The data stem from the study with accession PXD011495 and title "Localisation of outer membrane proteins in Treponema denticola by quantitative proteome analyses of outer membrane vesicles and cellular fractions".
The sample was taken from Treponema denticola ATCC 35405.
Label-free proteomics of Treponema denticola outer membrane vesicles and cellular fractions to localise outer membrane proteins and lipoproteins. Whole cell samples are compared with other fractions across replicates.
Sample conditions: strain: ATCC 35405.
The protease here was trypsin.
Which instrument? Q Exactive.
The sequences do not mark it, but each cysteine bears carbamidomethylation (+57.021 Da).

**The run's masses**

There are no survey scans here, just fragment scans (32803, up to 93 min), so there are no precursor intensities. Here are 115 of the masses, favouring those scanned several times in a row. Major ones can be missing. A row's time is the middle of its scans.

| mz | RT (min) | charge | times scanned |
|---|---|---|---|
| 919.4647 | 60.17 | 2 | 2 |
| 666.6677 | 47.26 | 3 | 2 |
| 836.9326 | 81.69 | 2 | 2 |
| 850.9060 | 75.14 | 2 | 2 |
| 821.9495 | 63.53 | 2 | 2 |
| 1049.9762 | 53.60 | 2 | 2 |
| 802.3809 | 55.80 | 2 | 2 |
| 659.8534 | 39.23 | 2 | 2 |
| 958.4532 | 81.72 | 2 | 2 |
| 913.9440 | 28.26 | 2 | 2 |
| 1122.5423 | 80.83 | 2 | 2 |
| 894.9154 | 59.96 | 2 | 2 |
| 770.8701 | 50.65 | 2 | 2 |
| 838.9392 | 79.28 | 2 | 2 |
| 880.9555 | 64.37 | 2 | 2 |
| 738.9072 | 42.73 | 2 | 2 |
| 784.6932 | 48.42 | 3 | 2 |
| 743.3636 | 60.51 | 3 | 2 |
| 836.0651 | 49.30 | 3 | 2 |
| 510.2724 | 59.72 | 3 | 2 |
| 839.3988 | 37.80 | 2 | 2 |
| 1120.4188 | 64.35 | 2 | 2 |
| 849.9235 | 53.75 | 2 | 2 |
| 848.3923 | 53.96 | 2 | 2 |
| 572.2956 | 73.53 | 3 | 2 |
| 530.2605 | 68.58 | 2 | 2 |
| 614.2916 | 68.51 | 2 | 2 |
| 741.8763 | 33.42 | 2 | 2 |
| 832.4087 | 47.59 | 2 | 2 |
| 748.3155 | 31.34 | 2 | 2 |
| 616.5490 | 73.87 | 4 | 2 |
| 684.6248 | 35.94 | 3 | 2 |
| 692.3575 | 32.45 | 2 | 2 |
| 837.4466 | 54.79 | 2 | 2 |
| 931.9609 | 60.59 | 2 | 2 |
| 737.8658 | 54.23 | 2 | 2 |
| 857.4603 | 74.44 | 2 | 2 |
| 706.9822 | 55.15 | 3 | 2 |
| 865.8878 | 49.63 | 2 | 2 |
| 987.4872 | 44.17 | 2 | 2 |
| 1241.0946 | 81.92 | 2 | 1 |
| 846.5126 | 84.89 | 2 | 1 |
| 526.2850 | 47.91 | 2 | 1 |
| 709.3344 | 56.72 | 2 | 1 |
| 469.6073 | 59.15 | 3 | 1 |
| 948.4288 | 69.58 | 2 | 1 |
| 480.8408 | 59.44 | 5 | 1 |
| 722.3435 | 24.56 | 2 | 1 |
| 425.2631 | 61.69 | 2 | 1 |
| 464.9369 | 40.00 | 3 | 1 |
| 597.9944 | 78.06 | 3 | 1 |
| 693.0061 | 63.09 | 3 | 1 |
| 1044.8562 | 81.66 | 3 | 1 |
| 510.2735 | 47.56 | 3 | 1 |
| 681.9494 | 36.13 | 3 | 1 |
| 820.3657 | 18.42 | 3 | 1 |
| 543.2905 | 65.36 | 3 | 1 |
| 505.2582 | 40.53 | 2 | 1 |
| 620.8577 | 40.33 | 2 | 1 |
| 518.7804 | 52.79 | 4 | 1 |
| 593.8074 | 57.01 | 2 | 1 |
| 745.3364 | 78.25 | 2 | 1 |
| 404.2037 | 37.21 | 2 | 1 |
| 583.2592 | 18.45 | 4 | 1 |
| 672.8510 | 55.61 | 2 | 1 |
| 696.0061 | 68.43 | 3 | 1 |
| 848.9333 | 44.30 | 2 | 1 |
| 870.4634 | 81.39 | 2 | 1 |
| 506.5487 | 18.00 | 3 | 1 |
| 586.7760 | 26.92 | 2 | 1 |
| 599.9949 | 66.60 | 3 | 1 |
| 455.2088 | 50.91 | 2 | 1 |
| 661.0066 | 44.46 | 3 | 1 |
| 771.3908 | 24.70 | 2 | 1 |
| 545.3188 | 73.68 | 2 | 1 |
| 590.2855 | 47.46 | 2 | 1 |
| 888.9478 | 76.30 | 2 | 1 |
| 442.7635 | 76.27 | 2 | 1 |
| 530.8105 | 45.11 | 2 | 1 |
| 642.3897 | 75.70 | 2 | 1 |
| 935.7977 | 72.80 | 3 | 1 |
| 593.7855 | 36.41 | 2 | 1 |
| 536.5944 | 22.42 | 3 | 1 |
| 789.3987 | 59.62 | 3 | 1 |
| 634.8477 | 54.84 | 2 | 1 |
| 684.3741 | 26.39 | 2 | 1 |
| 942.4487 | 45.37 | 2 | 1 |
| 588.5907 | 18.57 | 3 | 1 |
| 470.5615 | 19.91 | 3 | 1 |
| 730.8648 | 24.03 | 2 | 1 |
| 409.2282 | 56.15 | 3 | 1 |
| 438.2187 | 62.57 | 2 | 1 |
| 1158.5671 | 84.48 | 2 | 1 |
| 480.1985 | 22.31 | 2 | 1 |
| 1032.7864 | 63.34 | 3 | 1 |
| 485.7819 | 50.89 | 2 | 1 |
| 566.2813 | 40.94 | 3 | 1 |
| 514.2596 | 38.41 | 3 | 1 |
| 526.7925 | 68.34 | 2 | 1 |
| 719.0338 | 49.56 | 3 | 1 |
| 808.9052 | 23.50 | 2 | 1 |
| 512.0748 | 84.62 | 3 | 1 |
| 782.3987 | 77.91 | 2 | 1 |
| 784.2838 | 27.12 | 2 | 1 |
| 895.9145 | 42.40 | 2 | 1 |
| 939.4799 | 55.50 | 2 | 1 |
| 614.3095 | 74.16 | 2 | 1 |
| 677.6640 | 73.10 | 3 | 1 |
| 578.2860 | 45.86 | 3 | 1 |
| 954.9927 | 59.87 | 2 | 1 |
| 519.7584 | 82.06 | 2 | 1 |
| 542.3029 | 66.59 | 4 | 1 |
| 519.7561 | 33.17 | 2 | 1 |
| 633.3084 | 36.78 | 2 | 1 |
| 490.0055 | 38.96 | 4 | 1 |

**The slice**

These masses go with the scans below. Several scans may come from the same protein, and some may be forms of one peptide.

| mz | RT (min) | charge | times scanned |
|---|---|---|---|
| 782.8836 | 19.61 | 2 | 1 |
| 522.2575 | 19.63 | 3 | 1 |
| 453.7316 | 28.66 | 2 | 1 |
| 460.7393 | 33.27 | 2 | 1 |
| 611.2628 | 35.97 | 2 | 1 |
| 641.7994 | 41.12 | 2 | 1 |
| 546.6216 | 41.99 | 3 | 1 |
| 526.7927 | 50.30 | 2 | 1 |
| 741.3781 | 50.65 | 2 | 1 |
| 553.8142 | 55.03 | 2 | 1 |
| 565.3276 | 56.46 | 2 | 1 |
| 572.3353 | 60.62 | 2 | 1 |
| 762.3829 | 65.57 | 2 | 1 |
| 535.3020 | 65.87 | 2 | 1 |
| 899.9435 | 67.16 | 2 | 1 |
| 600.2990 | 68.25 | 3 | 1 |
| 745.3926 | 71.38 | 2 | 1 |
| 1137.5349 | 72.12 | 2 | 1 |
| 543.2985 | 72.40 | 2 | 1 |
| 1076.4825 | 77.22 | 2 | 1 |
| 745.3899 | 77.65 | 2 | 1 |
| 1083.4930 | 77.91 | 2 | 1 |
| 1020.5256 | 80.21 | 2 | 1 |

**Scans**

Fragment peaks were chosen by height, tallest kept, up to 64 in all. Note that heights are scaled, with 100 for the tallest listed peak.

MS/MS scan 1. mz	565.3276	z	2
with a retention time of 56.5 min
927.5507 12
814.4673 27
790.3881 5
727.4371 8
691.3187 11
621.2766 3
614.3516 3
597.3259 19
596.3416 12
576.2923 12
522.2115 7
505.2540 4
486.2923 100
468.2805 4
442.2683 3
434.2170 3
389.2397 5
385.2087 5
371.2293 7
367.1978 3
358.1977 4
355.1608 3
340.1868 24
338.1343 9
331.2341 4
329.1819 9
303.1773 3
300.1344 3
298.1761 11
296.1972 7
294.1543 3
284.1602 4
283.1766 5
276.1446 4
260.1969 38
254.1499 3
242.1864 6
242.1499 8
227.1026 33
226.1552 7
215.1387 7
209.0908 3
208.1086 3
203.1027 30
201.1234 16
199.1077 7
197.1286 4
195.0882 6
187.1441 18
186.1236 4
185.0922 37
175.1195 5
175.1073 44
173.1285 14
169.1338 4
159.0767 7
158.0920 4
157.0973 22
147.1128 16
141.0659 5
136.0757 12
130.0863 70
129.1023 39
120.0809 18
Assigned peaks: 147.11 y1 +K, 260.20 y2 +L, 389.24 y3 +E, 486.29 y4 +P, 614.35 y5 +Q, 727.44 y6 +L, 814.47 y7 +S, 927.55 y8 +L, 203.10 b2 +TT, 129.10 y1-H2O, 130.09 y1-NH3, 242.19 y2-H2O, 371.23 y3-H2O, 468.28 y4-H2O, 596.34 y5-H2O, 597.33 y5-NH3, 185.09 b2-H2O, 298.18 b3-H2O, 385.21 b4-H2O, 175.11 a2, 173.13 internal LS-CO, 187.14 internal TL-CO, 197.13 internal TL-H2O, 199.11 internal PE-CO, 201.12 internal LS, 209.09 internal PE-H2O, 215.14 internal TL, 227.10 internal PE, 242.15 internal LQ, 329.18 internal SLQ, 340.19 internal PEL, 355.16 internal QPE, 442.27 internal LSLQ
Peptide matches: {"TTLSLQPELK": "99%"}
From: Outer membrane protein beta-barrel domain-containing protein (TDE_2508, Q73JV3)

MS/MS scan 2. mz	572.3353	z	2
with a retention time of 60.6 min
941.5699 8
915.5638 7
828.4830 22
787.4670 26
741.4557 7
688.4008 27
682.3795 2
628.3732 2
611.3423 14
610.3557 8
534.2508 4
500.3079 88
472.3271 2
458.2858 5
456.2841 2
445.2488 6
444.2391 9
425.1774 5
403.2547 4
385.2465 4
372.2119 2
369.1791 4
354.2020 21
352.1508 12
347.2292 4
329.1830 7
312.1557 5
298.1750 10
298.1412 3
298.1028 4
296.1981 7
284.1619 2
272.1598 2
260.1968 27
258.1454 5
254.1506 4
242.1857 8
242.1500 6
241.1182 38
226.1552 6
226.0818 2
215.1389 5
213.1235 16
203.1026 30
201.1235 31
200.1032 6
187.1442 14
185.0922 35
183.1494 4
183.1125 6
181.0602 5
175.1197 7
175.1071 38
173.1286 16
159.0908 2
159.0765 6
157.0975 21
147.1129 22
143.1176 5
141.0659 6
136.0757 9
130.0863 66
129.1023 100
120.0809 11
Compared with scan 1, the neutral mass is about 14.02 Da heavier. Shared peaks include scan 1's b2, y1 and y2. Shifted by that mass: that scan's y3 to 403.25, y4 to 500.31, y5 to 628.37, y6 to 741.46, y7 to 828.48.
Assigned peaks: 147.11 y1 +K, 260.20 y2 +L, 403.25 y3 +E(+14.02), 500.31 y4 +P, 628.37 y5 +Q, 741.46 y6 +L, 828.48 y7 +S, 941.57 y8 +L, 203.10 b2 +TT, 129.10 y1-H2O, 130.09 y1-NH3, 242.19 y2-H2O, 385.25 y3-H2O, 610.36 y5-H2O, 611.34 y5-NH3, 185.09 b2-H2O, 298.18 b3-H2O, 175.11 a2, 173.13 internal LS-CO, 183.11 internal LS-H2O, 187.14 internal TL-CO, 201.12 internal LS, 213.12 internal PE(+14.02)-CO, 215.14 internal TL, 241.12 internal PE(+14.02), 242.15 internal LQ, 329.18 internal SLQ, 354.20 internal PE(+14.02)L, 369.18 internal QPE(+14.02)
Peptide matches: {"TTLSLQPE(+14.02)LK": "90%"}
From: Outer membrane protein beta-barrel domain-containing protein (TDE_2508, Q73JV3)

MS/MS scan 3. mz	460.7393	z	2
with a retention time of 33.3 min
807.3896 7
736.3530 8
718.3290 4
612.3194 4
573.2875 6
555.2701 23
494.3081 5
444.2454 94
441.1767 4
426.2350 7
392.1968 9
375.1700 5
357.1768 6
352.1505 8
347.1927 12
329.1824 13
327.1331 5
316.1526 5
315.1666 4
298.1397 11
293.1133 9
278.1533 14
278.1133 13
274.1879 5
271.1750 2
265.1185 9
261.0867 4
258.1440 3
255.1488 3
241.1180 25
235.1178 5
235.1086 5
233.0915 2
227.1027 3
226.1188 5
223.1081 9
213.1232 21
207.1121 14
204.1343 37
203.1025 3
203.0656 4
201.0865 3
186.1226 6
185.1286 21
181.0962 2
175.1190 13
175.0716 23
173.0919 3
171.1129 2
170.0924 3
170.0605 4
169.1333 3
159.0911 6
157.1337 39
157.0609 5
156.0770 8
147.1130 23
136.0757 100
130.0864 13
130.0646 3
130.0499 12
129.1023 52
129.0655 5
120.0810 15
Assigned peaks: 147.11 y1 +K, 204.13 y2 +G, 347.19 y3 +E(+14.02), 444.25 y4 +P, 573.29 y5 +E, 736.35 y6 +Y, 807.39 y7 +A, 185.13 b2 +IA, 129.10 y1-H2O, 130.09 y1-NH3, 186.12 y2-H2O, 329.18 y3-H2O, 426.24 y4-H2O, 157.13 a2, 173.09 internal E(+14.02)G-CO, 201.09 internal E(+14.02)G, 207.11 internal AY-CO, 213.12 internal PE(+14.02)-CO, 223.11 internal PE(+14.02)-H2O, 227.10 internal EP, 235.11 internal AY, 241.12 internal PE(+14.02), 265.12 internal YE-CO, 293.11 internal YE, 298.14 internal PE(+14.02)G, 136.08 Y immonium
Peptide matches: {"IAYEPE(+14.02)GK": "90%"}
From: Outer membrane protein beta-barrel domain-containing protein (TDE_2508, Q73JV3)

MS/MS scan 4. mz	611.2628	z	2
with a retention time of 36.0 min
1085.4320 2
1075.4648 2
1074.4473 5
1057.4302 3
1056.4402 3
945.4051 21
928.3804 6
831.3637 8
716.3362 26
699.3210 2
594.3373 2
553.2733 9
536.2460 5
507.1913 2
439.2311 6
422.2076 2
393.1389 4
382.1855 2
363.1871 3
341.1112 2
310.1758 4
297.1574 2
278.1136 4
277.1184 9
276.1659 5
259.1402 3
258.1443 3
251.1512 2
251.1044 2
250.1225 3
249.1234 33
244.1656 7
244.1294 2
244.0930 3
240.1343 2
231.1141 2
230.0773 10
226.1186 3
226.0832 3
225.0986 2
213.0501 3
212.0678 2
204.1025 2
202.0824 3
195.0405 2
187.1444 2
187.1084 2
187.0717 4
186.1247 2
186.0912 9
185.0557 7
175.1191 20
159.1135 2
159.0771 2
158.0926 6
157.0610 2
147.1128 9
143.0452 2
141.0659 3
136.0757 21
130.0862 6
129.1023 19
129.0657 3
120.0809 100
Assigned peaks: 175.12 y1 +R, 276.17 y2 +T, 439.23 y3 +Y, 553.27 y4 +N, 716.34 y5 +Y, 831.36 y6 +D, 945.41 y7 +N, 1074.45 y8 +E, 277.12 b2 +FE, 158.09 y1-NH3, 259.14 y2-NH3, 422.21 y3-NH3, 536.25 y4-NH3, 928.38 y7-NH3, 1056.44 y8-H2O, 1057.43 y8-NH3, 249.12 a2, 202.08 internal ND-CO, 226.08 internal EN-H2O, 230.08 internal ND, 244.09 internal EN, 278.11 internal YN, 393.14 internal NDY, 120.08 F immonium, 136.08 Y immonium
Peptide matches: {"FENDYNYTR": "99%"}
From: Outer membrane protein beta-barrel domain-containing protein (TDE_2508, Q73JV3)

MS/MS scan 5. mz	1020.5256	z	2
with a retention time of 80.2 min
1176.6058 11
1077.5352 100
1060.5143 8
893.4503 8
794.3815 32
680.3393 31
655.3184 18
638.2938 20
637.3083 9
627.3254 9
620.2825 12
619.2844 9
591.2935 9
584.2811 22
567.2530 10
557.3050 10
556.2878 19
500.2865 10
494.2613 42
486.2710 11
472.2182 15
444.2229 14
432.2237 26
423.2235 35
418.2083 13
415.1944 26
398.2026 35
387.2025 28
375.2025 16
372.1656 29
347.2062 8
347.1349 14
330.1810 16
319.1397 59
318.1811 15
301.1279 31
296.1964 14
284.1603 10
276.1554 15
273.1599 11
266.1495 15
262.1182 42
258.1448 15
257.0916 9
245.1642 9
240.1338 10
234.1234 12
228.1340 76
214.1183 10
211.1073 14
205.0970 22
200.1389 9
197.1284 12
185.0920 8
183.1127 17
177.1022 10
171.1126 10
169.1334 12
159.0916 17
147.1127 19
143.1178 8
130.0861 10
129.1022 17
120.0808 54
Assigned peaks: 147.11 y1 +K, 276.16 y2 +E, 423.22 y3 +F, 494.26 y4 +A, 680.34 y5 +W, 794.38 y6 +N, 893.45 y7 +V, 1077.54 y9 +PS, 1176.61 y10 +V, 228.13 b2 +LN, 375.20 b3 +F, 432.22 b4 +G, 129.10 y1-H2O, 130.09 y1-NH3, 258.14 y2-H2O, 1060.51 y9-NH3, 637.31 y11-NH3++, 211.11 b2-NH3, 415.19 b4-NH3, 200.14 a2, 347.21 a3, 143.12 internal GL-CO, 169.13 internal VP-CO, 171.11 internal GL, 177.10 internal FG-CO, 185.09 internal PS, 197.13 internal VP, 205.10 internal FG, 214.12 internal NV, 234.12 internal NF-CO, 262.12 internal NF, 266.15 internal VPS-H2O, 284.16 internal VPS, 301.13 internal NW, 318.18 internal FGL, 319.14 internal NFG, 372.17 internal NWA, 398.20 internal NVPS, 418.21 internal GFNV, 584.28 internal PSVNW, 655.32 internal PSVNWA, 120.08 F immonium, 159.09 W immonium
Peptide matches: {"LNFGLGFNVPSVNWAFEK as its M+1 isotope": "99%"}
From: Outer membrane protein beta-barrel domain-containing protein (TDE_2508, Q73JV3)

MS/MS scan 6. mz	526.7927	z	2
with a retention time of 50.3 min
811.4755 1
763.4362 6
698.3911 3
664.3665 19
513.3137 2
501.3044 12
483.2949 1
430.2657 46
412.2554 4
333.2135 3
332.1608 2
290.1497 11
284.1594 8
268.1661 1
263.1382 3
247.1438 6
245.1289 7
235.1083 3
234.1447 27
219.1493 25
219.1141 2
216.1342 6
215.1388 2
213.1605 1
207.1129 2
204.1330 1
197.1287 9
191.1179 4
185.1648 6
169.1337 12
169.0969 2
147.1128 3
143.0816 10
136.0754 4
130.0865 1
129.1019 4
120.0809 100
Assigned peaks: 147.11 y1 +K, 234.14 y2 +S, 333.21 y3 +V, 430.27 y4 +P, 501.30 y5 +A, 664.37 y6 +Y, 763.44 y7 +V, 143.08 b2 +AA, 290.15 b3 +F, 129.10 y1-H2O, 130.09 y1-NH3, 216.13 y2-H2O, 412.26 y4-H2O, 483.29 y5-H2O, 169.10 internal AP, 169.13 internal PV-CO, 191.12 internal AF-CO, 197.13 internal PV, 207.11 internal YA-CO, 219.11 internal AF, 219.15 internal FV-CO, 235.11 internal YA, 247.14 internal FV, 263.14 internal VY, 268.17 internal APV, 284.16 internal PVS, 332.16 internal YAP, 120.08 F immonium, 136.08 Y immonium
Peptide matches: {"AAFVYAPVSK": "99%"}
From: Outer membrane protein beta-barrel domain-containing protein (TDE_2508, Q73JV3)

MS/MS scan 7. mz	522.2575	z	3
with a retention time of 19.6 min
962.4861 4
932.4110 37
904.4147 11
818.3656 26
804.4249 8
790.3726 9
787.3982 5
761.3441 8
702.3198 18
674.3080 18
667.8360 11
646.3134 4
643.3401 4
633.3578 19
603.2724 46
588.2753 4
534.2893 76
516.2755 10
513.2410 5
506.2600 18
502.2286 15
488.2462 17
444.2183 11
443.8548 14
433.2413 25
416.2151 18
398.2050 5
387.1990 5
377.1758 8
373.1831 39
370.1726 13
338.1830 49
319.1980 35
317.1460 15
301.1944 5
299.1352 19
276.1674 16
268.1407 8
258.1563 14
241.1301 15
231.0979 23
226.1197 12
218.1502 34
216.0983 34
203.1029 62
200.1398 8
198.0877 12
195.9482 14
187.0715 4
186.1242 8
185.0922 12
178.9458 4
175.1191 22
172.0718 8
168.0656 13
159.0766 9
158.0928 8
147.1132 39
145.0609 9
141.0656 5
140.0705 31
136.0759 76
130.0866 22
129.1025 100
Assigned peaks: 147.11 y1 +K, 218.15 y2 +A, 319.20 y3 +T, 433.24 y4 +N, 534.29 y5 +T, 633.36 y6 +V, 804.42 y8 +GN, 962.49 y10 +AS, 667.84 y13++ +TRD, 231.10 b2 +TE, 488.25 b4 +TR, 603.27 b5 +D, 674.31 b6 +A, 761.34 b7 +S, 818.37 b8 +G, 932.41 b9 +N, 129.10 y1-H2O, 130.09 y1-NH3, 200.14 y2-H2O, 416.22 y4-NH3, 516.28 y5-H2O, 787.40 y8-NH3, 203.10 a2, 646.31 a6, 790.37 a8, 904.41 a9, 141.07 internal AS-H2O, 145.06 internal SG, 159.08 internal AS, 172.07 internal GN, 187.07 internal DA, 198.09 internal TN-H2O, 216.10 internal TN, 258.16 internal TR, 299.14 internal TNT-H2O, 317.15 internal TNT, 373.18 internal TRD, 387.20 internal ETR, 444.22 internal TRDA, 502.23 internal ETRD
Peptide matches: {"TETRDASGNVTNTAK": "98%"}
From: Outer membrane protein beta-barrel domain-containing protein (TDE_2508, Q73JV3)

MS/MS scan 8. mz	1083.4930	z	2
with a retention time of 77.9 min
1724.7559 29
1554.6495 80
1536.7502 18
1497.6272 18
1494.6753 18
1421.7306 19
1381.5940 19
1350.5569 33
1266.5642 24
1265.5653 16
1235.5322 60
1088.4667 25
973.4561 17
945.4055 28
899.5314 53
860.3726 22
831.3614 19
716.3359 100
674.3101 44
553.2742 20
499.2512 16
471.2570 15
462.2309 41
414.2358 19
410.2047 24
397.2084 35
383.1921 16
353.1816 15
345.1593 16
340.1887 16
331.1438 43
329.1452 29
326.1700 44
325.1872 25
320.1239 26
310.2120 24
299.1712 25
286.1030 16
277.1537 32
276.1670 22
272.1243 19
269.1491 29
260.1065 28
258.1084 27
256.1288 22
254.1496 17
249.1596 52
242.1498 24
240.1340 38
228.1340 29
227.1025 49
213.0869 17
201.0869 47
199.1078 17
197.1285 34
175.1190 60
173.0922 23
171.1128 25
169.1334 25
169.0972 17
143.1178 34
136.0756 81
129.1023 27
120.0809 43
Against scan 4, the neutral mass is about 944.46 Da heavier. Recurring here: scan 4's y1, y2, y4, y5, y6 and y7.
Assigned peaks: 175.12 y1 +R, 276.17 y2 +T, 553.27 y4 +NY, 716.34 y5 +Y, 831.36 y6 +D, 945.41 y7 +N, 1088.47 y8 +E(+14.02), 1235.53 y9 +F, 1350.56 y10 +D, 1497.63 y11 +F, 1554.65 y12 +G, 1724.76 y14 +GI, 201.09 b2 +AE, 272.12 b3 +A, 329.15 b4 +G, 499.25 b6 +LG, 173.09 a2, 471.26 a6, 228.13 internal GLG, 242.15 internal AGL, 258.11 internal EAG, 299.17 internal AGLG, 320.12 internal GFD, 120.08 F immonium, 136.08 Y immonium
Peptide matches: {"AEAGLGIGFDFE(+14.02)NDYNYTR": "90%"}
From: Outer membrane protein beta-barrel domain-containing protein (TDE_2508, Q73JV3)

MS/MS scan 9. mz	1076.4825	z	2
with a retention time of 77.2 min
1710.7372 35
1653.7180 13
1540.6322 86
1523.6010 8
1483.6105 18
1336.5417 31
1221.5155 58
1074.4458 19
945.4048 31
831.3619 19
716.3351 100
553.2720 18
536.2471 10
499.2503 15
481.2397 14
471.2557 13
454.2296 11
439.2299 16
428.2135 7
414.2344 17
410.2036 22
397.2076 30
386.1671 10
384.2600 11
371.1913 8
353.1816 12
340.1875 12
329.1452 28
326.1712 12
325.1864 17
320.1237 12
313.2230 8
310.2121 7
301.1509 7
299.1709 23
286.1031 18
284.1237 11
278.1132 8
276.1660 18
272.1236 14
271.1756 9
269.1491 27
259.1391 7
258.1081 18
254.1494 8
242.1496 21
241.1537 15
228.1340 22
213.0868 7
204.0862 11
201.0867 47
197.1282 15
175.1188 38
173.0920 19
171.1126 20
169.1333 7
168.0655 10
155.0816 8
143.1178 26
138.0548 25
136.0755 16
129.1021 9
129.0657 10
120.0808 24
Compared with scan 8, this peptide measures about 14.02 Da lighter. Shared peaks include that scan's b4, b6, y1, y2, y4, y5, y6 and y7. Shifted by that mass: that scan's y8 to 1074.45, y9 to 1221.52, y10 to 1336.54, y11 to 1483.61, y12 to 1540.63.
Assigned peaks: 175.12 y1 +R, 276.17 y2 +T, 439.23 y3 +Y, 553.27 y4 +N, 716.34 y5 +Y, 831.36 y6 +D, 945.40 y7 +N, 1074.45 y8 +E, 1221.52 y9 +F, 1336.54 y10 +D, 1483.61 y11 +F, 1540.63 y12 +G, 1653.72 y13 +I, 1710.74 y14 +G, 201.09 b2 +AE, 272.12 b3 +A, 329.15 b4 +G, 499.25 b6 +LG, 259.14 y2-NH3, 536.25 y4-NH3, 1523.60 y12-NH3, 481.24 b6-H2O, 173.09 a2, 301.15 a4, 471.26 a6, 129.07 internal AG, 143.12 internal GL-CO, 171.11 internal GL, 228.13 internal GLG, 242.15 internal AGL, 258.11 internal EAG, 278.11 internal YN, 299.17 internal AGLG, 320.12 internal GFD, 371.19 internal EAGL, 120.08 F immonium, 136.08 Y immonium
Peptide matches: {"AEAGLGIGFDFENDYNYTR": "99%"}
From: Outer membrane protein beta-barrel domain-containing protein (TDE_2508, Q73JV3)

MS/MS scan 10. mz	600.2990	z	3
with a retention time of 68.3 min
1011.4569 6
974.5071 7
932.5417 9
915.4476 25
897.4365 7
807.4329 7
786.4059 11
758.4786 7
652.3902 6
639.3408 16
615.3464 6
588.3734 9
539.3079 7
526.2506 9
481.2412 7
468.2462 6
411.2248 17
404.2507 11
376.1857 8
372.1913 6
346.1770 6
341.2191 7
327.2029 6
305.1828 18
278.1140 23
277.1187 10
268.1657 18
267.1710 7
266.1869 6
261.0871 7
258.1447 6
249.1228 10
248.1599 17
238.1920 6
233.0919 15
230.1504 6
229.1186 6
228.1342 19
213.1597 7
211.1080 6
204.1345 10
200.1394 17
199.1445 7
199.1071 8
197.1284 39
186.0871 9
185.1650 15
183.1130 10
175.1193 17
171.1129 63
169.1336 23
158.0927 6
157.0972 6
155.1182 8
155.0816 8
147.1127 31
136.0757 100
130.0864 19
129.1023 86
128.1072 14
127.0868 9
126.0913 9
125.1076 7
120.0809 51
Assigned peaks: 147.11 y1 +K, 468.25 y4 +FSS, 1011.46 y9, 278.11 b2 +YN, 129.10 y1-H2O, 130.09 y1-NH3, 261.09 b2-NH3, 974.51 b9-H2O, 327.20 internal NLV, 120.08 F immonium, 136.08 Y immonium
Peptide matches: {"YNLVINAGFSHDFSSK": "75%", "IRDADMAKQMVEYTK": "10%"}
The evidence is split between these peptides.
From: Outer membrane protein beta-barrel domain-containing protein (TDE_2508, Q73JV3), if the peptide is right

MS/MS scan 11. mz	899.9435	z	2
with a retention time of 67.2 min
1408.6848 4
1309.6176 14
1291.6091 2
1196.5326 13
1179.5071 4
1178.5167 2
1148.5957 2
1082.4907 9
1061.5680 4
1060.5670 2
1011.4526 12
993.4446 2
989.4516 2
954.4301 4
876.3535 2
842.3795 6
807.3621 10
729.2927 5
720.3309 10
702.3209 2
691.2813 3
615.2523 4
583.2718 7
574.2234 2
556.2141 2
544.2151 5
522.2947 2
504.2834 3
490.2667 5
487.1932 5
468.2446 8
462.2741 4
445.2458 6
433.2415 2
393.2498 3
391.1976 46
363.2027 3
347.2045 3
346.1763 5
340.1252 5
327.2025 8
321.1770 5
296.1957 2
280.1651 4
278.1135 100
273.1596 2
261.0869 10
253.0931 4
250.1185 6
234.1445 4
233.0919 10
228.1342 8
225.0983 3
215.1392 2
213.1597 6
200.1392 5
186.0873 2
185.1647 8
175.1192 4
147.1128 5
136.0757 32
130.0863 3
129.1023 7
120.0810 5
Assigned peaks: 147.11 y1 +K, 234.14 y2 +S, 321.18 y3 +S, 468.24 y4 +F, 583.27 y5 +D, 720.33 y6 +H, 807.36 y7 +S, 954.43 y8 +F, 1011.45 y9 +G, 1082.49 y10 +A, 1196.53 y11 +N, 1309.62 y12 +I, 1408.68 y13 +V, 278.11 b2 +YN, 391.20 b3 +L, 490.27 b4 +V, 129.10 y1-H2O, 130.09 y1-NH3, 702.32 y6-H2O, 993.44 y9-H2O, 1178.52 y11-H2O, 1179.51 y11-NH3, 1291.61 y12-H2O, 261.09 b2-NH3, 250.12 a2, 363.20 a3, 462.27 a4, 185.16 internal LV-CO, 186.09 internal NA, 200.14 internal NL-CO, 213.16 internal LV, 225.10 internal SH, 228.13 internal NL, 253.09 internal HD, 327.20 internal NLV, 340.13 internal SHD, 487.19 internal FSHD, 120.08 F immonium, 136.08 Y immonium
Peptide matches: {"YNLVINAGFSHDFSSK": "99%"}
From: Outer membrane protein beta-barrel domain-containing protein (TDE_2508, Q73JV3)

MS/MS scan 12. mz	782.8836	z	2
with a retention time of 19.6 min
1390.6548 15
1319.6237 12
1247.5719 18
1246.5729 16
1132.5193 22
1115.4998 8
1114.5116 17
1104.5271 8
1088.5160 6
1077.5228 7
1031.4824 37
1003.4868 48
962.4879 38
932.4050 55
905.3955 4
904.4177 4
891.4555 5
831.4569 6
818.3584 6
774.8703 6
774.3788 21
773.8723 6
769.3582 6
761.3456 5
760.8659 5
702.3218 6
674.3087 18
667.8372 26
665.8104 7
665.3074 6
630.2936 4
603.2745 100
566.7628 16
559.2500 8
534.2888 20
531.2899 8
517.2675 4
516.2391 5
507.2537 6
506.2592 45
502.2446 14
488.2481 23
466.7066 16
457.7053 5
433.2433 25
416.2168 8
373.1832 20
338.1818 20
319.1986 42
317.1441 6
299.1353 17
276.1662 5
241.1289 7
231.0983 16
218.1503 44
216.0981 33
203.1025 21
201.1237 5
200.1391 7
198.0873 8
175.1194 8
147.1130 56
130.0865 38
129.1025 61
The same neutral mass as scan 7, at another charge and at about the same time. The peaks in common include that scan's b9, y1, y2, y3, y4, y5, y10 and y13++.
Assigned peaks: 147.11 y1 +K, 218.15 y2 +A, 319.20 y3 +T, 433.24 y4 +N, 534.29 y5 +T, 891.46 y9, 962.49 y10 +A, 1077.52 y11 +D, 667.84 y13++ +TR, 231.10 b2 +TE, 488.25 b4 +TR, 603.27 b5 +D, 674.31 b6 +A, 761.35 b7 +S, 818.36 b8 +G, 932.41 b9 +N, 466.71 b9++, 1031.48 b10 +V, 516.24 b10++, 1132.52 b11 +T, 566.76 b11++, 1246.57 b12 +N, 129.10 y1-H2O, 130.09 y1-NH3, 200.14 y2-H2O, 201.12 y2-NH3, 416.22 y4-NH3, 517.27 y5-NH3, 457.71 b9-H2O++, 1114.51 b11-H2O, 1115.50 b11-NH3, 665.31 b13-H2O++, 665.81 b13-NH3++, 203.10 a2, 904.42 a9, 1003.49 a10, 1104.53 a11, 773.87 precursor-H2O++, 774.38 precursor-NH3++, 198.09 internal TN-H2O, 216.10 internal TN, 299.14 internal TNT-H2O, 317.14 internal TNT, 373.18 internal TRD, 1247.57 b12 iso1
Peptide matches: {"TETRDASGNVTNTAK": "99%"}
From: Outer membrane protein beta-barrel domain-containing protein (TDE_2508, Q73JV3)

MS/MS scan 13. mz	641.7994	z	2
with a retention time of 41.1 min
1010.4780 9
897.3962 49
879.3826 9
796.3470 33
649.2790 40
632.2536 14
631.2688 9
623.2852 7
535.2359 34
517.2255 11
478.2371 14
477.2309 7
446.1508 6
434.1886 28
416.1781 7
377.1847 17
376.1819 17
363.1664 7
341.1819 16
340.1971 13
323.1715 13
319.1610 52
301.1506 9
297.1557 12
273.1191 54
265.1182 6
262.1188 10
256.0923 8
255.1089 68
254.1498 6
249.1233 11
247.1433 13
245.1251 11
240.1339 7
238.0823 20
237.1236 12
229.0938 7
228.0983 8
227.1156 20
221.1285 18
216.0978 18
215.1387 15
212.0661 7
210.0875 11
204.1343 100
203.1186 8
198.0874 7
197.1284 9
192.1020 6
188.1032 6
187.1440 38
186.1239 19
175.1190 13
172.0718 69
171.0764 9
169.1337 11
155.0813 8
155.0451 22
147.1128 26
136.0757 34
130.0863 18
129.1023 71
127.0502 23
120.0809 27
Assigned peaks: 147.11 y1 +K, 204.13 y2 +G, 319.16 y3 +D, 434.19 y4 +N(+0.98), 535.24 y5 +T, 649.28 y6 +N, 796.35 y7 +F, 897.40 y8 +T, 1010.48 y9 +L, 172.07 b2 +GN, 273.12 b3 +T, 129.10 y1-H2O, 130.09 y1-NH3, 186.12 y2-H2O, 301.15 y3-H2O, 416.18 y4-H2O, 517.23 y5-H2O, 631.27 y6-H2O, 632.25 y6-NH3, 879.38 y8-H2O, 155.05 b2-NH3, 255.11 b3-H2O, 256.09 b3-NH3, 245.13 a3, 187.14 internal TL-CO, 188.10 internal NT-CO, 197.13 internal TL-H2O, 198.09 internal NT-H2O, 215.14 internal TL, 216.10 internal NT, 221.13 internal TF-CO, 249.12 internal TF, 262.12 internal FN, 363.17 internal TFN, 446.15 internal NTN(+0.98)D, 120.08 F immonium
Peptide matches: {"GNTLTFNTN(+0.98)DGK": "99%"}
From: Outer membrane protein beta-barrel domain-containing protein (TDE_2508, Q73JV3)

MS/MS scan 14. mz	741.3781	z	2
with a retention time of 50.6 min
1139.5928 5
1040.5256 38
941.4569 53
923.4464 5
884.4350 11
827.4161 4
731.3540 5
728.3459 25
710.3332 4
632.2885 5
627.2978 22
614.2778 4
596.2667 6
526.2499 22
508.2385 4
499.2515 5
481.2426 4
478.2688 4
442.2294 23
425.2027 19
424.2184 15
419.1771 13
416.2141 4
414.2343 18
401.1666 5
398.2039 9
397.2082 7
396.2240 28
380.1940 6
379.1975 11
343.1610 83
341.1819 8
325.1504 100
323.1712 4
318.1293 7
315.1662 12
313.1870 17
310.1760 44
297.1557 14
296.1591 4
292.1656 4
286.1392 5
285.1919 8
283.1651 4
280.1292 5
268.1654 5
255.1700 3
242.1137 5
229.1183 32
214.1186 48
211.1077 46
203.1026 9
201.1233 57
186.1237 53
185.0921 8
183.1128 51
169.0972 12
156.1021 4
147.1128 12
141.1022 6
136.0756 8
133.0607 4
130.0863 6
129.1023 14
Assigned peaks: 147.11 y1 +K, 310.18 y2 +Y, 425.20 y3 +D, 526.25 y4 +T, 627.30 y5 +T, 728.35 y6 +T, 827.42 y7 +V, 884.44 y8 +G, 941.46 y9 +G, 1040.53 y10 +V, 1139.59 y11 +V, 229.12 b2 +EV, 343.16 b3 +N, 442.23 b4 +V, 129.10 y1-H2O, 130.09 y1-NH3, 292.17 y2-H2O, 508.24 y4-H2O, 710.33 y6-H2O, 923.45 y9-H2O, 211.11 b2-H2O, 325.15 b3-H2O, 424.22 b4-H2O, 201.12 a2, 315.17 a3, 414.23 a4, 185.09 internal TT-H2O, 186.12 internal VN-CO, 203.10 internal TT, 214.12 internal VN, 313.19 internal VNV, 318.13 internal TTD, 419.18 internal TTTD, 136.08 Y immonium
Peptide matches: {"EVNVVGGVTTTDYK": "99%"}
From: Outer membrane protein beta-barrel domain-containing protein (TDE_2508, Q73JV3)

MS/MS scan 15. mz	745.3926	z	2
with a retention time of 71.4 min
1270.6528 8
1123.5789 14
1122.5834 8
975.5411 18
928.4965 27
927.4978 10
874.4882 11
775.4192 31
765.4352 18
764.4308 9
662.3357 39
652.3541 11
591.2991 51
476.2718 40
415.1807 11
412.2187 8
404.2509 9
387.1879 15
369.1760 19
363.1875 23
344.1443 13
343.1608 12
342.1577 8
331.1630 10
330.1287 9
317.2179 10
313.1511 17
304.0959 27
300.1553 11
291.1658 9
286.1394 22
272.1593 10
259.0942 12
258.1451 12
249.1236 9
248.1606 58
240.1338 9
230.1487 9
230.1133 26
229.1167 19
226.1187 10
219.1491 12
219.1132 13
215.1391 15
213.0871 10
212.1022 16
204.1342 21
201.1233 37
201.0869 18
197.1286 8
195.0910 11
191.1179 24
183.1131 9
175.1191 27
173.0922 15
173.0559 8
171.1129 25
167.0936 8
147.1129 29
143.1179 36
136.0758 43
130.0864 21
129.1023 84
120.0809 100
Assigned peaks: 147.11 y1 +K, 248.16 y2 +T, 363.19 y3 +D, 476.27 y4 +L, 591.30 y5 +D, 662.34 y6 +A, 775.42 y7 +L, 874.49 y8 +V, 975.54 y9 +T, 173.06 b2 +DG, 286.14 b3 +I, 387.19 b4 +T, 129.10 y1-H2O, 130.09 y1-NH3, 230.15 y2-H2O, 369.18 b4-H2O, 258.15 a3, 272.16 internal GIT, 300.16 internal LAD, 313.15 internal TQT-H2O, 331.16 internal TQT, 344.14 internal DLD, 415.18 internal ADLD
Peptide matches: {"DGITQTVLADLDTK": "99%"}
From: Outer membrane protein beta-barrel domain-containing protein (TDE_2508, Q73JV3)

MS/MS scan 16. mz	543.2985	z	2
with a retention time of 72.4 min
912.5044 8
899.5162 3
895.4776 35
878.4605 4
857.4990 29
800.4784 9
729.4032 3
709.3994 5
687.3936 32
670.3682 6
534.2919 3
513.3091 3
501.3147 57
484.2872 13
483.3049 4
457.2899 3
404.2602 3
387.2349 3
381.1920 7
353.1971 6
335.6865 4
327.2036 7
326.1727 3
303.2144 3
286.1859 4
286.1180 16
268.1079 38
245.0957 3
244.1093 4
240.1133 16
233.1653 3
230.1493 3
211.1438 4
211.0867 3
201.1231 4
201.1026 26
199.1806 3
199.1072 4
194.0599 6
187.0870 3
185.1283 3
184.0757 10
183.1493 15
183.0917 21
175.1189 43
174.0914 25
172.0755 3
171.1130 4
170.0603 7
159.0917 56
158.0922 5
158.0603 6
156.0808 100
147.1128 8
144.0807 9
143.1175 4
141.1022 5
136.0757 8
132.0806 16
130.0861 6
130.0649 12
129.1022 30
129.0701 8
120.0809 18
Assigned peaks: 175.12 y1 +R, 303.21 y2 +K, 404.26 y3 +T, 501.31 y4 +P, 687.39 y5 +W, 800.48 y6 +I, 857.50 y7 +G, 286.12 b2 +(+42.01)-WG, 158.09 y1-NH3, 286.19 y2-NH3, 387.23 y3-NH3, 483.30 y4-H2O, 484.29 y4-NH3, 670.37 y5-NH3, 335.69 y5-NH3++, 268.11 b2-H2O, 381.19 b3-H2O, 201.10 a1, 534.29 precursor-H2O++, 143.12 internal GI-CO, 171.11 internal GI, 199.11 internal PT, 230.15 internal TK, 327.20 internal PTK, 159.09 W immonium
Peptide matches: {"(+42.01)-WGIWPTKR": "90%"}
From: Outer membrane protein beta-barrel domain-containing protein (TDE_2508, Q73JV3)

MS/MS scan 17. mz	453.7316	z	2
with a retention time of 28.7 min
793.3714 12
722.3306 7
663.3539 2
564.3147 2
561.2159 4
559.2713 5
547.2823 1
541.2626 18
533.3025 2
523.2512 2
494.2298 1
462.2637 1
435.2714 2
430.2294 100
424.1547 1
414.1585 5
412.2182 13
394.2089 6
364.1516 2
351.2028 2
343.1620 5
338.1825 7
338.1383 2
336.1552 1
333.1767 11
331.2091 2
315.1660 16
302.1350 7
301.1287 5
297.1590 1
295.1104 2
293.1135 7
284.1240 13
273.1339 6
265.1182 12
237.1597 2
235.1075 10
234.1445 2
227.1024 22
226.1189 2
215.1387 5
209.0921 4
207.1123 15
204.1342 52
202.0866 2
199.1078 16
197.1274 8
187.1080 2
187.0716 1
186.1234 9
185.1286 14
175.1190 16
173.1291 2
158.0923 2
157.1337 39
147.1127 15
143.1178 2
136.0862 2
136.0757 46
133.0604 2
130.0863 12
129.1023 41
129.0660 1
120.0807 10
Against scan 3, the neutral mass is about 14.02 Da lighter. The peaks in common include scan 3's b2, y1 and y2. Shifted by that mass: that scan's y3 to 333.18, y4 to 430.23, y5 to 559.27, y6 to 722.33, y7 to 793.37.
Assigned peaks: 147.11 y1 +K, 204.13 y2 +G, 333.18 y3 +E, 430.23 y4 +P, 559.27 y5 +E, 722.33 y6 +Y, 793.37 y7 +A, 185.13 b2 +IA, 129.10 y1-H2O, 130.09 y1-NH3, 186.12 y2-H2O, 187.11 y2-NH3, 315.17 y3-H2O, 412.22 y4-H2O, 541.26 y5-H2O, 157.13 a2, 187.07 internal EG, 199.11 internal EP-CO, 207.11 internal AY-CO, 209.09 internal EP-H2O, 227.10 internal EP, 235.11 internal AY, 265.12 internal YE-CO, 284.12 internal PEG, 293.11 internal YE, 364.15 internal AYE, 136.08 Y immonium
Peptide matches: {"IAYEPEGK": "99%"}
From: Outer membrane protein beta-barrel domain-containing protein (TDE_2508, Q73JV3)

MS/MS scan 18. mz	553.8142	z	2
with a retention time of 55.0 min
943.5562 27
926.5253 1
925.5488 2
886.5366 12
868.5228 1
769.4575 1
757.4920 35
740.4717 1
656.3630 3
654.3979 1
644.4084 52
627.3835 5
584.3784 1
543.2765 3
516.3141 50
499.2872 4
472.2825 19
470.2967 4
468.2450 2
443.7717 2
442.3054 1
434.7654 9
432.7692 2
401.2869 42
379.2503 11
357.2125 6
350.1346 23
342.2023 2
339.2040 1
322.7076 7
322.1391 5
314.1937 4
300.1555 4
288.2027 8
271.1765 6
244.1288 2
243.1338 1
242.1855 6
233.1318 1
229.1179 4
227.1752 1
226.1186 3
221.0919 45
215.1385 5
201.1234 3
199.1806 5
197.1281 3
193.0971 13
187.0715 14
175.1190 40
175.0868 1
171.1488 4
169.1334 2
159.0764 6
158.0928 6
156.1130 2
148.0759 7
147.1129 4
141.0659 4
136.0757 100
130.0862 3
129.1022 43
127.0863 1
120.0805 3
Assigned peaks: 175.12 y1 +R, 288.20 y2 +L, 401.29 y3 +I, 516.31 y4 +D, 644.41 y5 +K, 322.71 y5++, 757.49 y6 +L, 379.25 y6++, 886.54 y7 +E, 443.77 y7++, 943.56 y8 +G, 472.28 y8++, 221.09 b2 +YG, 350.13 b3 +E, 158.09 y1-NH3, 271.18 y2-NH3, 499.29 y4-NH3, 627.38 y5-NH3, 314.19 y5-NH3++, 740.47 y6-NH3, 868.52 y7-H2O, 434.77 y7-H2O++, 925.55 y8-H2O, 926.53 y8-NH3, 193.10 a2, 322.14 a3, 159.08 internal GE-CO, 187.07 internal GE, 199.18 internal IL-CO, 201.12 internal DI-CO, 215.14 internal EL-CO, 227.18 internal IL, 229.12 internal DI, 242.19 internal LK, 243.13 internal EL, 244.13 internal KD, 300.16 internal GEL, 342.20 internal DIL, 357.21 internal LKD, 470.30 internal LKDI, 136.08 Y immonium
Peptide matches: {"YGELKDILR": "99%"}
From: Outer membrane protein beta-barrel domain-containing protein (TDE_2508, Q73JV3)

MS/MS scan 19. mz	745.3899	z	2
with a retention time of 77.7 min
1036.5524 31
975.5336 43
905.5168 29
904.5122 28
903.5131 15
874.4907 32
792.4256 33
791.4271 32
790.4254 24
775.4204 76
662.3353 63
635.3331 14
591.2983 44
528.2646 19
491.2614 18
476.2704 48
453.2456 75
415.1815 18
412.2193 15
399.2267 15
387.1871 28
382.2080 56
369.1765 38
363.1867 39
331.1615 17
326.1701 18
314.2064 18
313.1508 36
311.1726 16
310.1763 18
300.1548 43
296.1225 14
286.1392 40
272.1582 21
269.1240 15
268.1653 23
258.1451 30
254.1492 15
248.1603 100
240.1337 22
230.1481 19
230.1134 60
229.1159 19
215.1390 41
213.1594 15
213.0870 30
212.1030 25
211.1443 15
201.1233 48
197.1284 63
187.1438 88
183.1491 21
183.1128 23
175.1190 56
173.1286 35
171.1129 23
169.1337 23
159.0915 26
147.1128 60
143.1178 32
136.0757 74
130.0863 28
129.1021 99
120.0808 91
The same precursor as scan 15, but 6 min later. Shared peaks include scan 15's y2, y3, y4, y5, y6, y7, y8 and y9.
Assigned peaks: 147.11 y1 +K, 248.16 y2 +T, 363.19 y3 +D, 476.27 y4 +L, 591.30 y5 +D, 662.34 y6 +A, 775.42 y7 +L, 874.49 y8 +V, 975.53 y9 +T, 286.14 b3 +DGI, 387.19 b4 +T, 129.10 y1-H2O, 130.09 y1-NH3, 230.15 y2-H2O, 369.18 b4-H2O, 258.15 a3, 254.15 internal GIT-H2O, 272.16 internal GIT, 300.15 internal LAD, 313.15 internal TQT-H2O, 314.21 internal TVL, 331.16 internal TQT, 399.23 internal VLAD, 415.18 internal ADLD
Peptide matches: {"DGITQTVLADLDTK": "99%"}
From: Outer membrane protein beta-barrel domain-containing protein (TDE_2508, Q73JV3)

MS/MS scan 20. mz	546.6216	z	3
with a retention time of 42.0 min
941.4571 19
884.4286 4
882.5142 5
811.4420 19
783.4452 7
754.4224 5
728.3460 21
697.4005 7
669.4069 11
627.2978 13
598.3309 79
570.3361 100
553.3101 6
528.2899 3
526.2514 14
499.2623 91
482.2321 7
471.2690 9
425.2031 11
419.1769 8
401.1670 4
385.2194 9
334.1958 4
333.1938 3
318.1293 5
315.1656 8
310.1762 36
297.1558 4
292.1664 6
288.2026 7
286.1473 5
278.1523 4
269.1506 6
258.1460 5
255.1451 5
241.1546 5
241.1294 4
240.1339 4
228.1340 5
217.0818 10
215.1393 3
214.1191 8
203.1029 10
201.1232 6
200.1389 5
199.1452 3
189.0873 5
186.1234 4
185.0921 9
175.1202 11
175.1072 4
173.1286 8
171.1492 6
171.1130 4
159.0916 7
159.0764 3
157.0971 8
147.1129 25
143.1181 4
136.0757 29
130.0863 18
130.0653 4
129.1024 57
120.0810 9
Relative to scan 14, this peptide measures about 156.10 Da heavier. The peaks in common include scan 14's y1, y2, y3, y4, y5, y6, y8 and y9. Shifted by that mass: that scan's b2 to 385.22 (b3 here), b3 to 499.26 (b4 here), b4 to 598.33 (b5 here).
Assigned peaks: 147.11 y1 +K, 310.18 y2 +Y, 425.20 y3 +D, 526.25 y4 +T, 627.30 y5 +T, 728.35 y6 +T, 884.43 y8 +GV, 941.46 y9 +G, 286.15 b2 +RE, 385.22 b3 +V, 499.26 b4 +N, 598.33 b5 +V, 697.40 b6 +V, 754.42 b7 +G, 811.44 b8 +G, 129.10 y1-H2O, 130.09 y1-NH3, 292.17 y2-H2O, 482.23 b4-NH3, 241.13 b4-H2O++, 471.27 a4, 570.34 a5, 669.41 a6, 783.45 a8, 157.10 internal VG, 171.15 internal VV-CO, 173.13 internal VT-CO, 175.11 internal TT-CO, 185.09 internal TT-H2O, 186.12 internal VN-CO, 189.09 internal TD-CO, 199.15 internal VV, 201.12 internal VT, 203.10 internal TT, 214.12 internal VN, 217.08 internal TD, 240.13 internal GVT-H2O, 258.15 internal GVT, 315.17 internal GGVT, 318.13 internal TTD, 419.18 internal TTTD, 136.08 Y immonium
Peptide matches: {"REVNVVGGVTTTDYK": "99%"}
From: Outer membrane protein beta-barrel domain-containing protein (TDE_2508, Q73JV3)

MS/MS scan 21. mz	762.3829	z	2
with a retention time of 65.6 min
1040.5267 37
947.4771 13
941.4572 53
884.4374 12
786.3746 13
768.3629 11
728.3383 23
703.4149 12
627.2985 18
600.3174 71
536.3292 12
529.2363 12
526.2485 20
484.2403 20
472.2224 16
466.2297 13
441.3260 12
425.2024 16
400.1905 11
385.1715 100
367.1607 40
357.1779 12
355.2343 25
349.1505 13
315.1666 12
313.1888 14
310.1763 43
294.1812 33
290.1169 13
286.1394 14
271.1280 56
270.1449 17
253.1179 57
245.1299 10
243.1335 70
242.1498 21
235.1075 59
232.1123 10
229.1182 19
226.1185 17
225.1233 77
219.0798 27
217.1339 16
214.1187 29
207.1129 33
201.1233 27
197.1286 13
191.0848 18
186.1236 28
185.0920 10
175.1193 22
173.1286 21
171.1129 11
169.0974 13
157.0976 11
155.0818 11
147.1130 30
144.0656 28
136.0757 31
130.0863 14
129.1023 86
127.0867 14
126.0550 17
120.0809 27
Compared with scan 14, this peptide measures about 42.01 Da heavier. The peaks in common include that scan's y1, y2, y3, y4, y5, y8, y9 and y10. Shifted by that mass: that scan's b2 to 271.13, b3 to 385.17, b4 to 484.24.
Assigned peaks: 147.11 y1 +K, 310.18 y2 +Y, 425.20 y3 +D, 526.25 y4 +T, 627.30 y5 +T, 884.44 y8 +GVT, 941.46 y9 +G, 1040.53 y10 +V, 271.13 b2 +(+42.01)-EV, 385.17 b3 +N, 484.24 b4 +V, 129.10 y1-H2O, 130.09 y1-NH3, 253.12 b2-H2O, 367.16 b3-H2O, 466.23 b4-H2O, 144.07 a1, 243.13 a2, 357.18 a3, 157.10 internal VG, 173.13 internal VT-CO, 186.12 internal VN-CO, 201.12 internal VT, 214.12 internal VN, 313.19 internal VNV, 315.17 internal GGVT, 136.08 Y immonium
Peptide matches: {"(+42.01)-EVNVVGGVTTTDYK": "70%"}
From: Outer membrane protein beta-barrel domain-containing protein (TDE_2508, Q73JV3), if the peptide is right

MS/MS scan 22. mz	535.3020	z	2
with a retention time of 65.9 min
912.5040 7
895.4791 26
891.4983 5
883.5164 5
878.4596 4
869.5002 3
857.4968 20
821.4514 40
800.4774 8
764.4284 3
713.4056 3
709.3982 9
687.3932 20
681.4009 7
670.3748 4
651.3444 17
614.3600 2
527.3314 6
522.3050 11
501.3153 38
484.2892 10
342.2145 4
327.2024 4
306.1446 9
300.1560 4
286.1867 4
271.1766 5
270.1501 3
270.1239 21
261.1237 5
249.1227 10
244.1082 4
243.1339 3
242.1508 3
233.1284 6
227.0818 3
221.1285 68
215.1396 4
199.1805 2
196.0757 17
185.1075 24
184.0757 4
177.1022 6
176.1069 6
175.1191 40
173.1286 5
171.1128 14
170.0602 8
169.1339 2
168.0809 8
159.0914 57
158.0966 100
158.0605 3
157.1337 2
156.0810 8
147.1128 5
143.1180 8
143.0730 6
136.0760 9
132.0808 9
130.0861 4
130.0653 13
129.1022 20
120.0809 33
Against scan 16, the neutral mass is about 15.99 Da lighter. Shared peaks include scan 16's y1, y4, y5, y6 and y7. Moved by the same mass: scan 16's b2 to 270.12.
Assigned peaks: 175.12 y1 +R, 501.32 y4 +PTK, 687.39 y5 +W, 800.48 y6 +I, 857.50 y7 +G, 270.12 b2 +(+26.02)-WG, 895.48 b7, 286.19 y2-NH3, 484.29 y4-NH3, 878.46 b7-NH3, 185.11 a1, 327.20 internal PTK, 159.09 W immonium
Peptide matches: {"(+26.02)-WGIWPTKR": "85%"}
From: Outer membrane protein beta-barrel domain-containing protein (TDE_2508, Q73JV3)

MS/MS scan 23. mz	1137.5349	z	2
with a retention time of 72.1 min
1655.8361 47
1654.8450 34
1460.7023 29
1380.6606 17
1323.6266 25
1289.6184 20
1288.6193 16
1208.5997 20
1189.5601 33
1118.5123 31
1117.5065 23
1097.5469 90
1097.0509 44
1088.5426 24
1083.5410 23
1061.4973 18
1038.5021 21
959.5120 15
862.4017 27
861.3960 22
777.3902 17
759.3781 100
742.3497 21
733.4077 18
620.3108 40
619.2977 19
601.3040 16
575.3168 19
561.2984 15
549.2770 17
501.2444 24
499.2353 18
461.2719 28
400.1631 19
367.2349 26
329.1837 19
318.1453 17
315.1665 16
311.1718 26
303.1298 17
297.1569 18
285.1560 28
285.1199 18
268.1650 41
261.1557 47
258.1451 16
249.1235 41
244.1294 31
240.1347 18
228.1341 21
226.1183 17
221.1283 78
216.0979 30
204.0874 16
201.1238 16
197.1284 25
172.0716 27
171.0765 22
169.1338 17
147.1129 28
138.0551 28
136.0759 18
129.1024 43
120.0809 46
Assigned peaks: 147.11 y1 +K, 261.16 y2 +N, 461.27 y4 +TV, 575.32 y5 +N, 777.39 y6 +W(+15.99), 1038.50 y8 +NF, 1208.60 y10 +GI, 1323.63 y11 +D, 1380.66 y12 +G, 249.12 b2 +TF, 129.10 y1-H2O, 244.13 y2-NH3, 759.38 y6-H2O, 318.15 b3-H2O, 221.13 a2, 285.12 internal STN-H2O, 285.16 internal GIN, 297.16 internal NTV-H2O, 303.13 internal STN, 311.17 internal TNL-H2O, 315.17 internal NTV, 329.18 internal TNL, 120.08 F immonium
Peptide matches: {"TFSTNLTEGDGINFW(+15.99)NTVNK": "90%"}
From: Outer membrane protein beta-barrel domain-containing protein (TDE_2508, Q73JV3)

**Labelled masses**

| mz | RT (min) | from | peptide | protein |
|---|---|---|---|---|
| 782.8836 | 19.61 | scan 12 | TETRDASGNVTNTAK | Outer membrane protein beta-barrel domain-containing protein (Q73JV3) |
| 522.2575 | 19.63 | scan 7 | TETRDASGNVTNTAK | Outer membrane protein beta-barrel domain-containing protein (Q73JV3) |
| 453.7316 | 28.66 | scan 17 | IAYEPEGK | Outer membrane protein beta-barrel domain-containing protein (Q73JV3) |
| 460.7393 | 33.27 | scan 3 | IAYEPE(+14.02)GK | Outer membrane protein beta-barrel domain-containing protein (Q73JV3) |
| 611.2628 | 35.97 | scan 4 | FENDYNYTR | Outer membrane protein beta-barrel domain-containing protein (Q73JV3) |
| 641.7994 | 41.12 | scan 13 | GNTLTFNTN(+0.98)DGK | Outer membrane protein beta-barrel domain-containing protein (Q73JV3) |
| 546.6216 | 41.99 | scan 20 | REVNVVGGVTTTDYK | Outer membrane protein beta-barrel domain-containing protein (Q73JV3) |
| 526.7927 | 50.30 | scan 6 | AAFVYAPVSK | Outer membrane protein beta-barrel domain-containing protein (Q73JV3) |
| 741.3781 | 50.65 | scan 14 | EVNVVGGVTTTDYK | Outer membrane protein beta-barrel domain-containing protein (Q73JV3) |
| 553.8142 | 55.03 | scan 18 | YGELKDILR | Outer membrane protein beta-barrel domain-containing protein (Q73JV3) |
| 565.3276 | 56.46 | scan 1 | TTLSLQPELK | Outer membrane protein beta-barrel domain-containing protein (Q73JV3) |
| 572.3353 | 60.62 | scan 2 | TTLSLQPE(+14.02)LK | Outer membrane protein beta-barrel domain-containing protein (Q73JV3) |
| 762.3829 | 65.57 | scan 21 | (+42.01)-EVNVVGGVTTTDYK (uncertain) | Outer membrane protein beta-barrel domain-containing protein (Q73JV3), if the peptide is right |
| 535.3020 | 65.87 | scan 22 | (+26.02)-WGIWPTKR | Outer membrane protein beta-barrel domain-containing protein (Q73JV3) |
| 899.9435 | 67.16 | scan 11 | YNLVINAGFSHDFSSK | Outer membrane protein beta-barrel domain-containing protein (Q73JV3) |
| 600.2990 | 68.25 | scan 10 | YNLVINAGFSHDFSSK (uncertain) | Outer membrane protein beta-barrel domain-containing protein (Q73JV3), if the peptide is right |
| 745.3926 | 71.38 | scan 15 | DGITQTVLADLDTK | Outer membrane protein beta-barrel domain-containing protein (Q73JV3) |
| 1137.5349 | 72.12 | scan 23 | TFSTNLTEGDGINFW(+15.99)NTVNK | Outer membrane protein beta-barrel domain-containing protein (Q73JV3) |
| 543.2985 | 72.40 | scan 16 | (+42.01)-WGIWPTKR | Outer membrane protein beta-barrel domain-containing protein (Q73JV3) |
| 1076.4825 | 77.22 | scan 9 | AEAGLGIGFDFENDYNYTR | Outer membrane protein beta-barrel domain-containing protein (Q73JV3) |
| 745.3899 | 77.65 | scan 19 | DGITQTVLADLDTK | Outer membrane protein beta-barrel domain-containing protein (Q73JV3) |
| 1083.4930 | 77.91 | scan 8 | AEAGLGIGFDFE(+14.02)NDYNYTR | Outer membrane protein beta-barrel domain-containing protein (Q73JV3) |
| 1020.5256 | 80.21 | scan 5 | LNFGLGFNVPSVNWAFEK as its M+1 isotope | Outer membrane protein beta-barrel domain-containing protein (Q73JV3) |

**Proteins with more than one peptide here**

- Scans 1, 2, 3, 4, 5, 6, 7, 8, 9, 11, 12, 13, 14, 15, 16, 17, 18, 19, 20, 22 and 23: 15 peptides of Outer membrane protein beta-barrel domain-containing protein (TDE_2508, Q73JV3). These scans cover residues 209-269, 276-283, 288-306, 326-345, 348-392 and 422-441 of its 455 residues. Scans 10 and 21 may belong here too.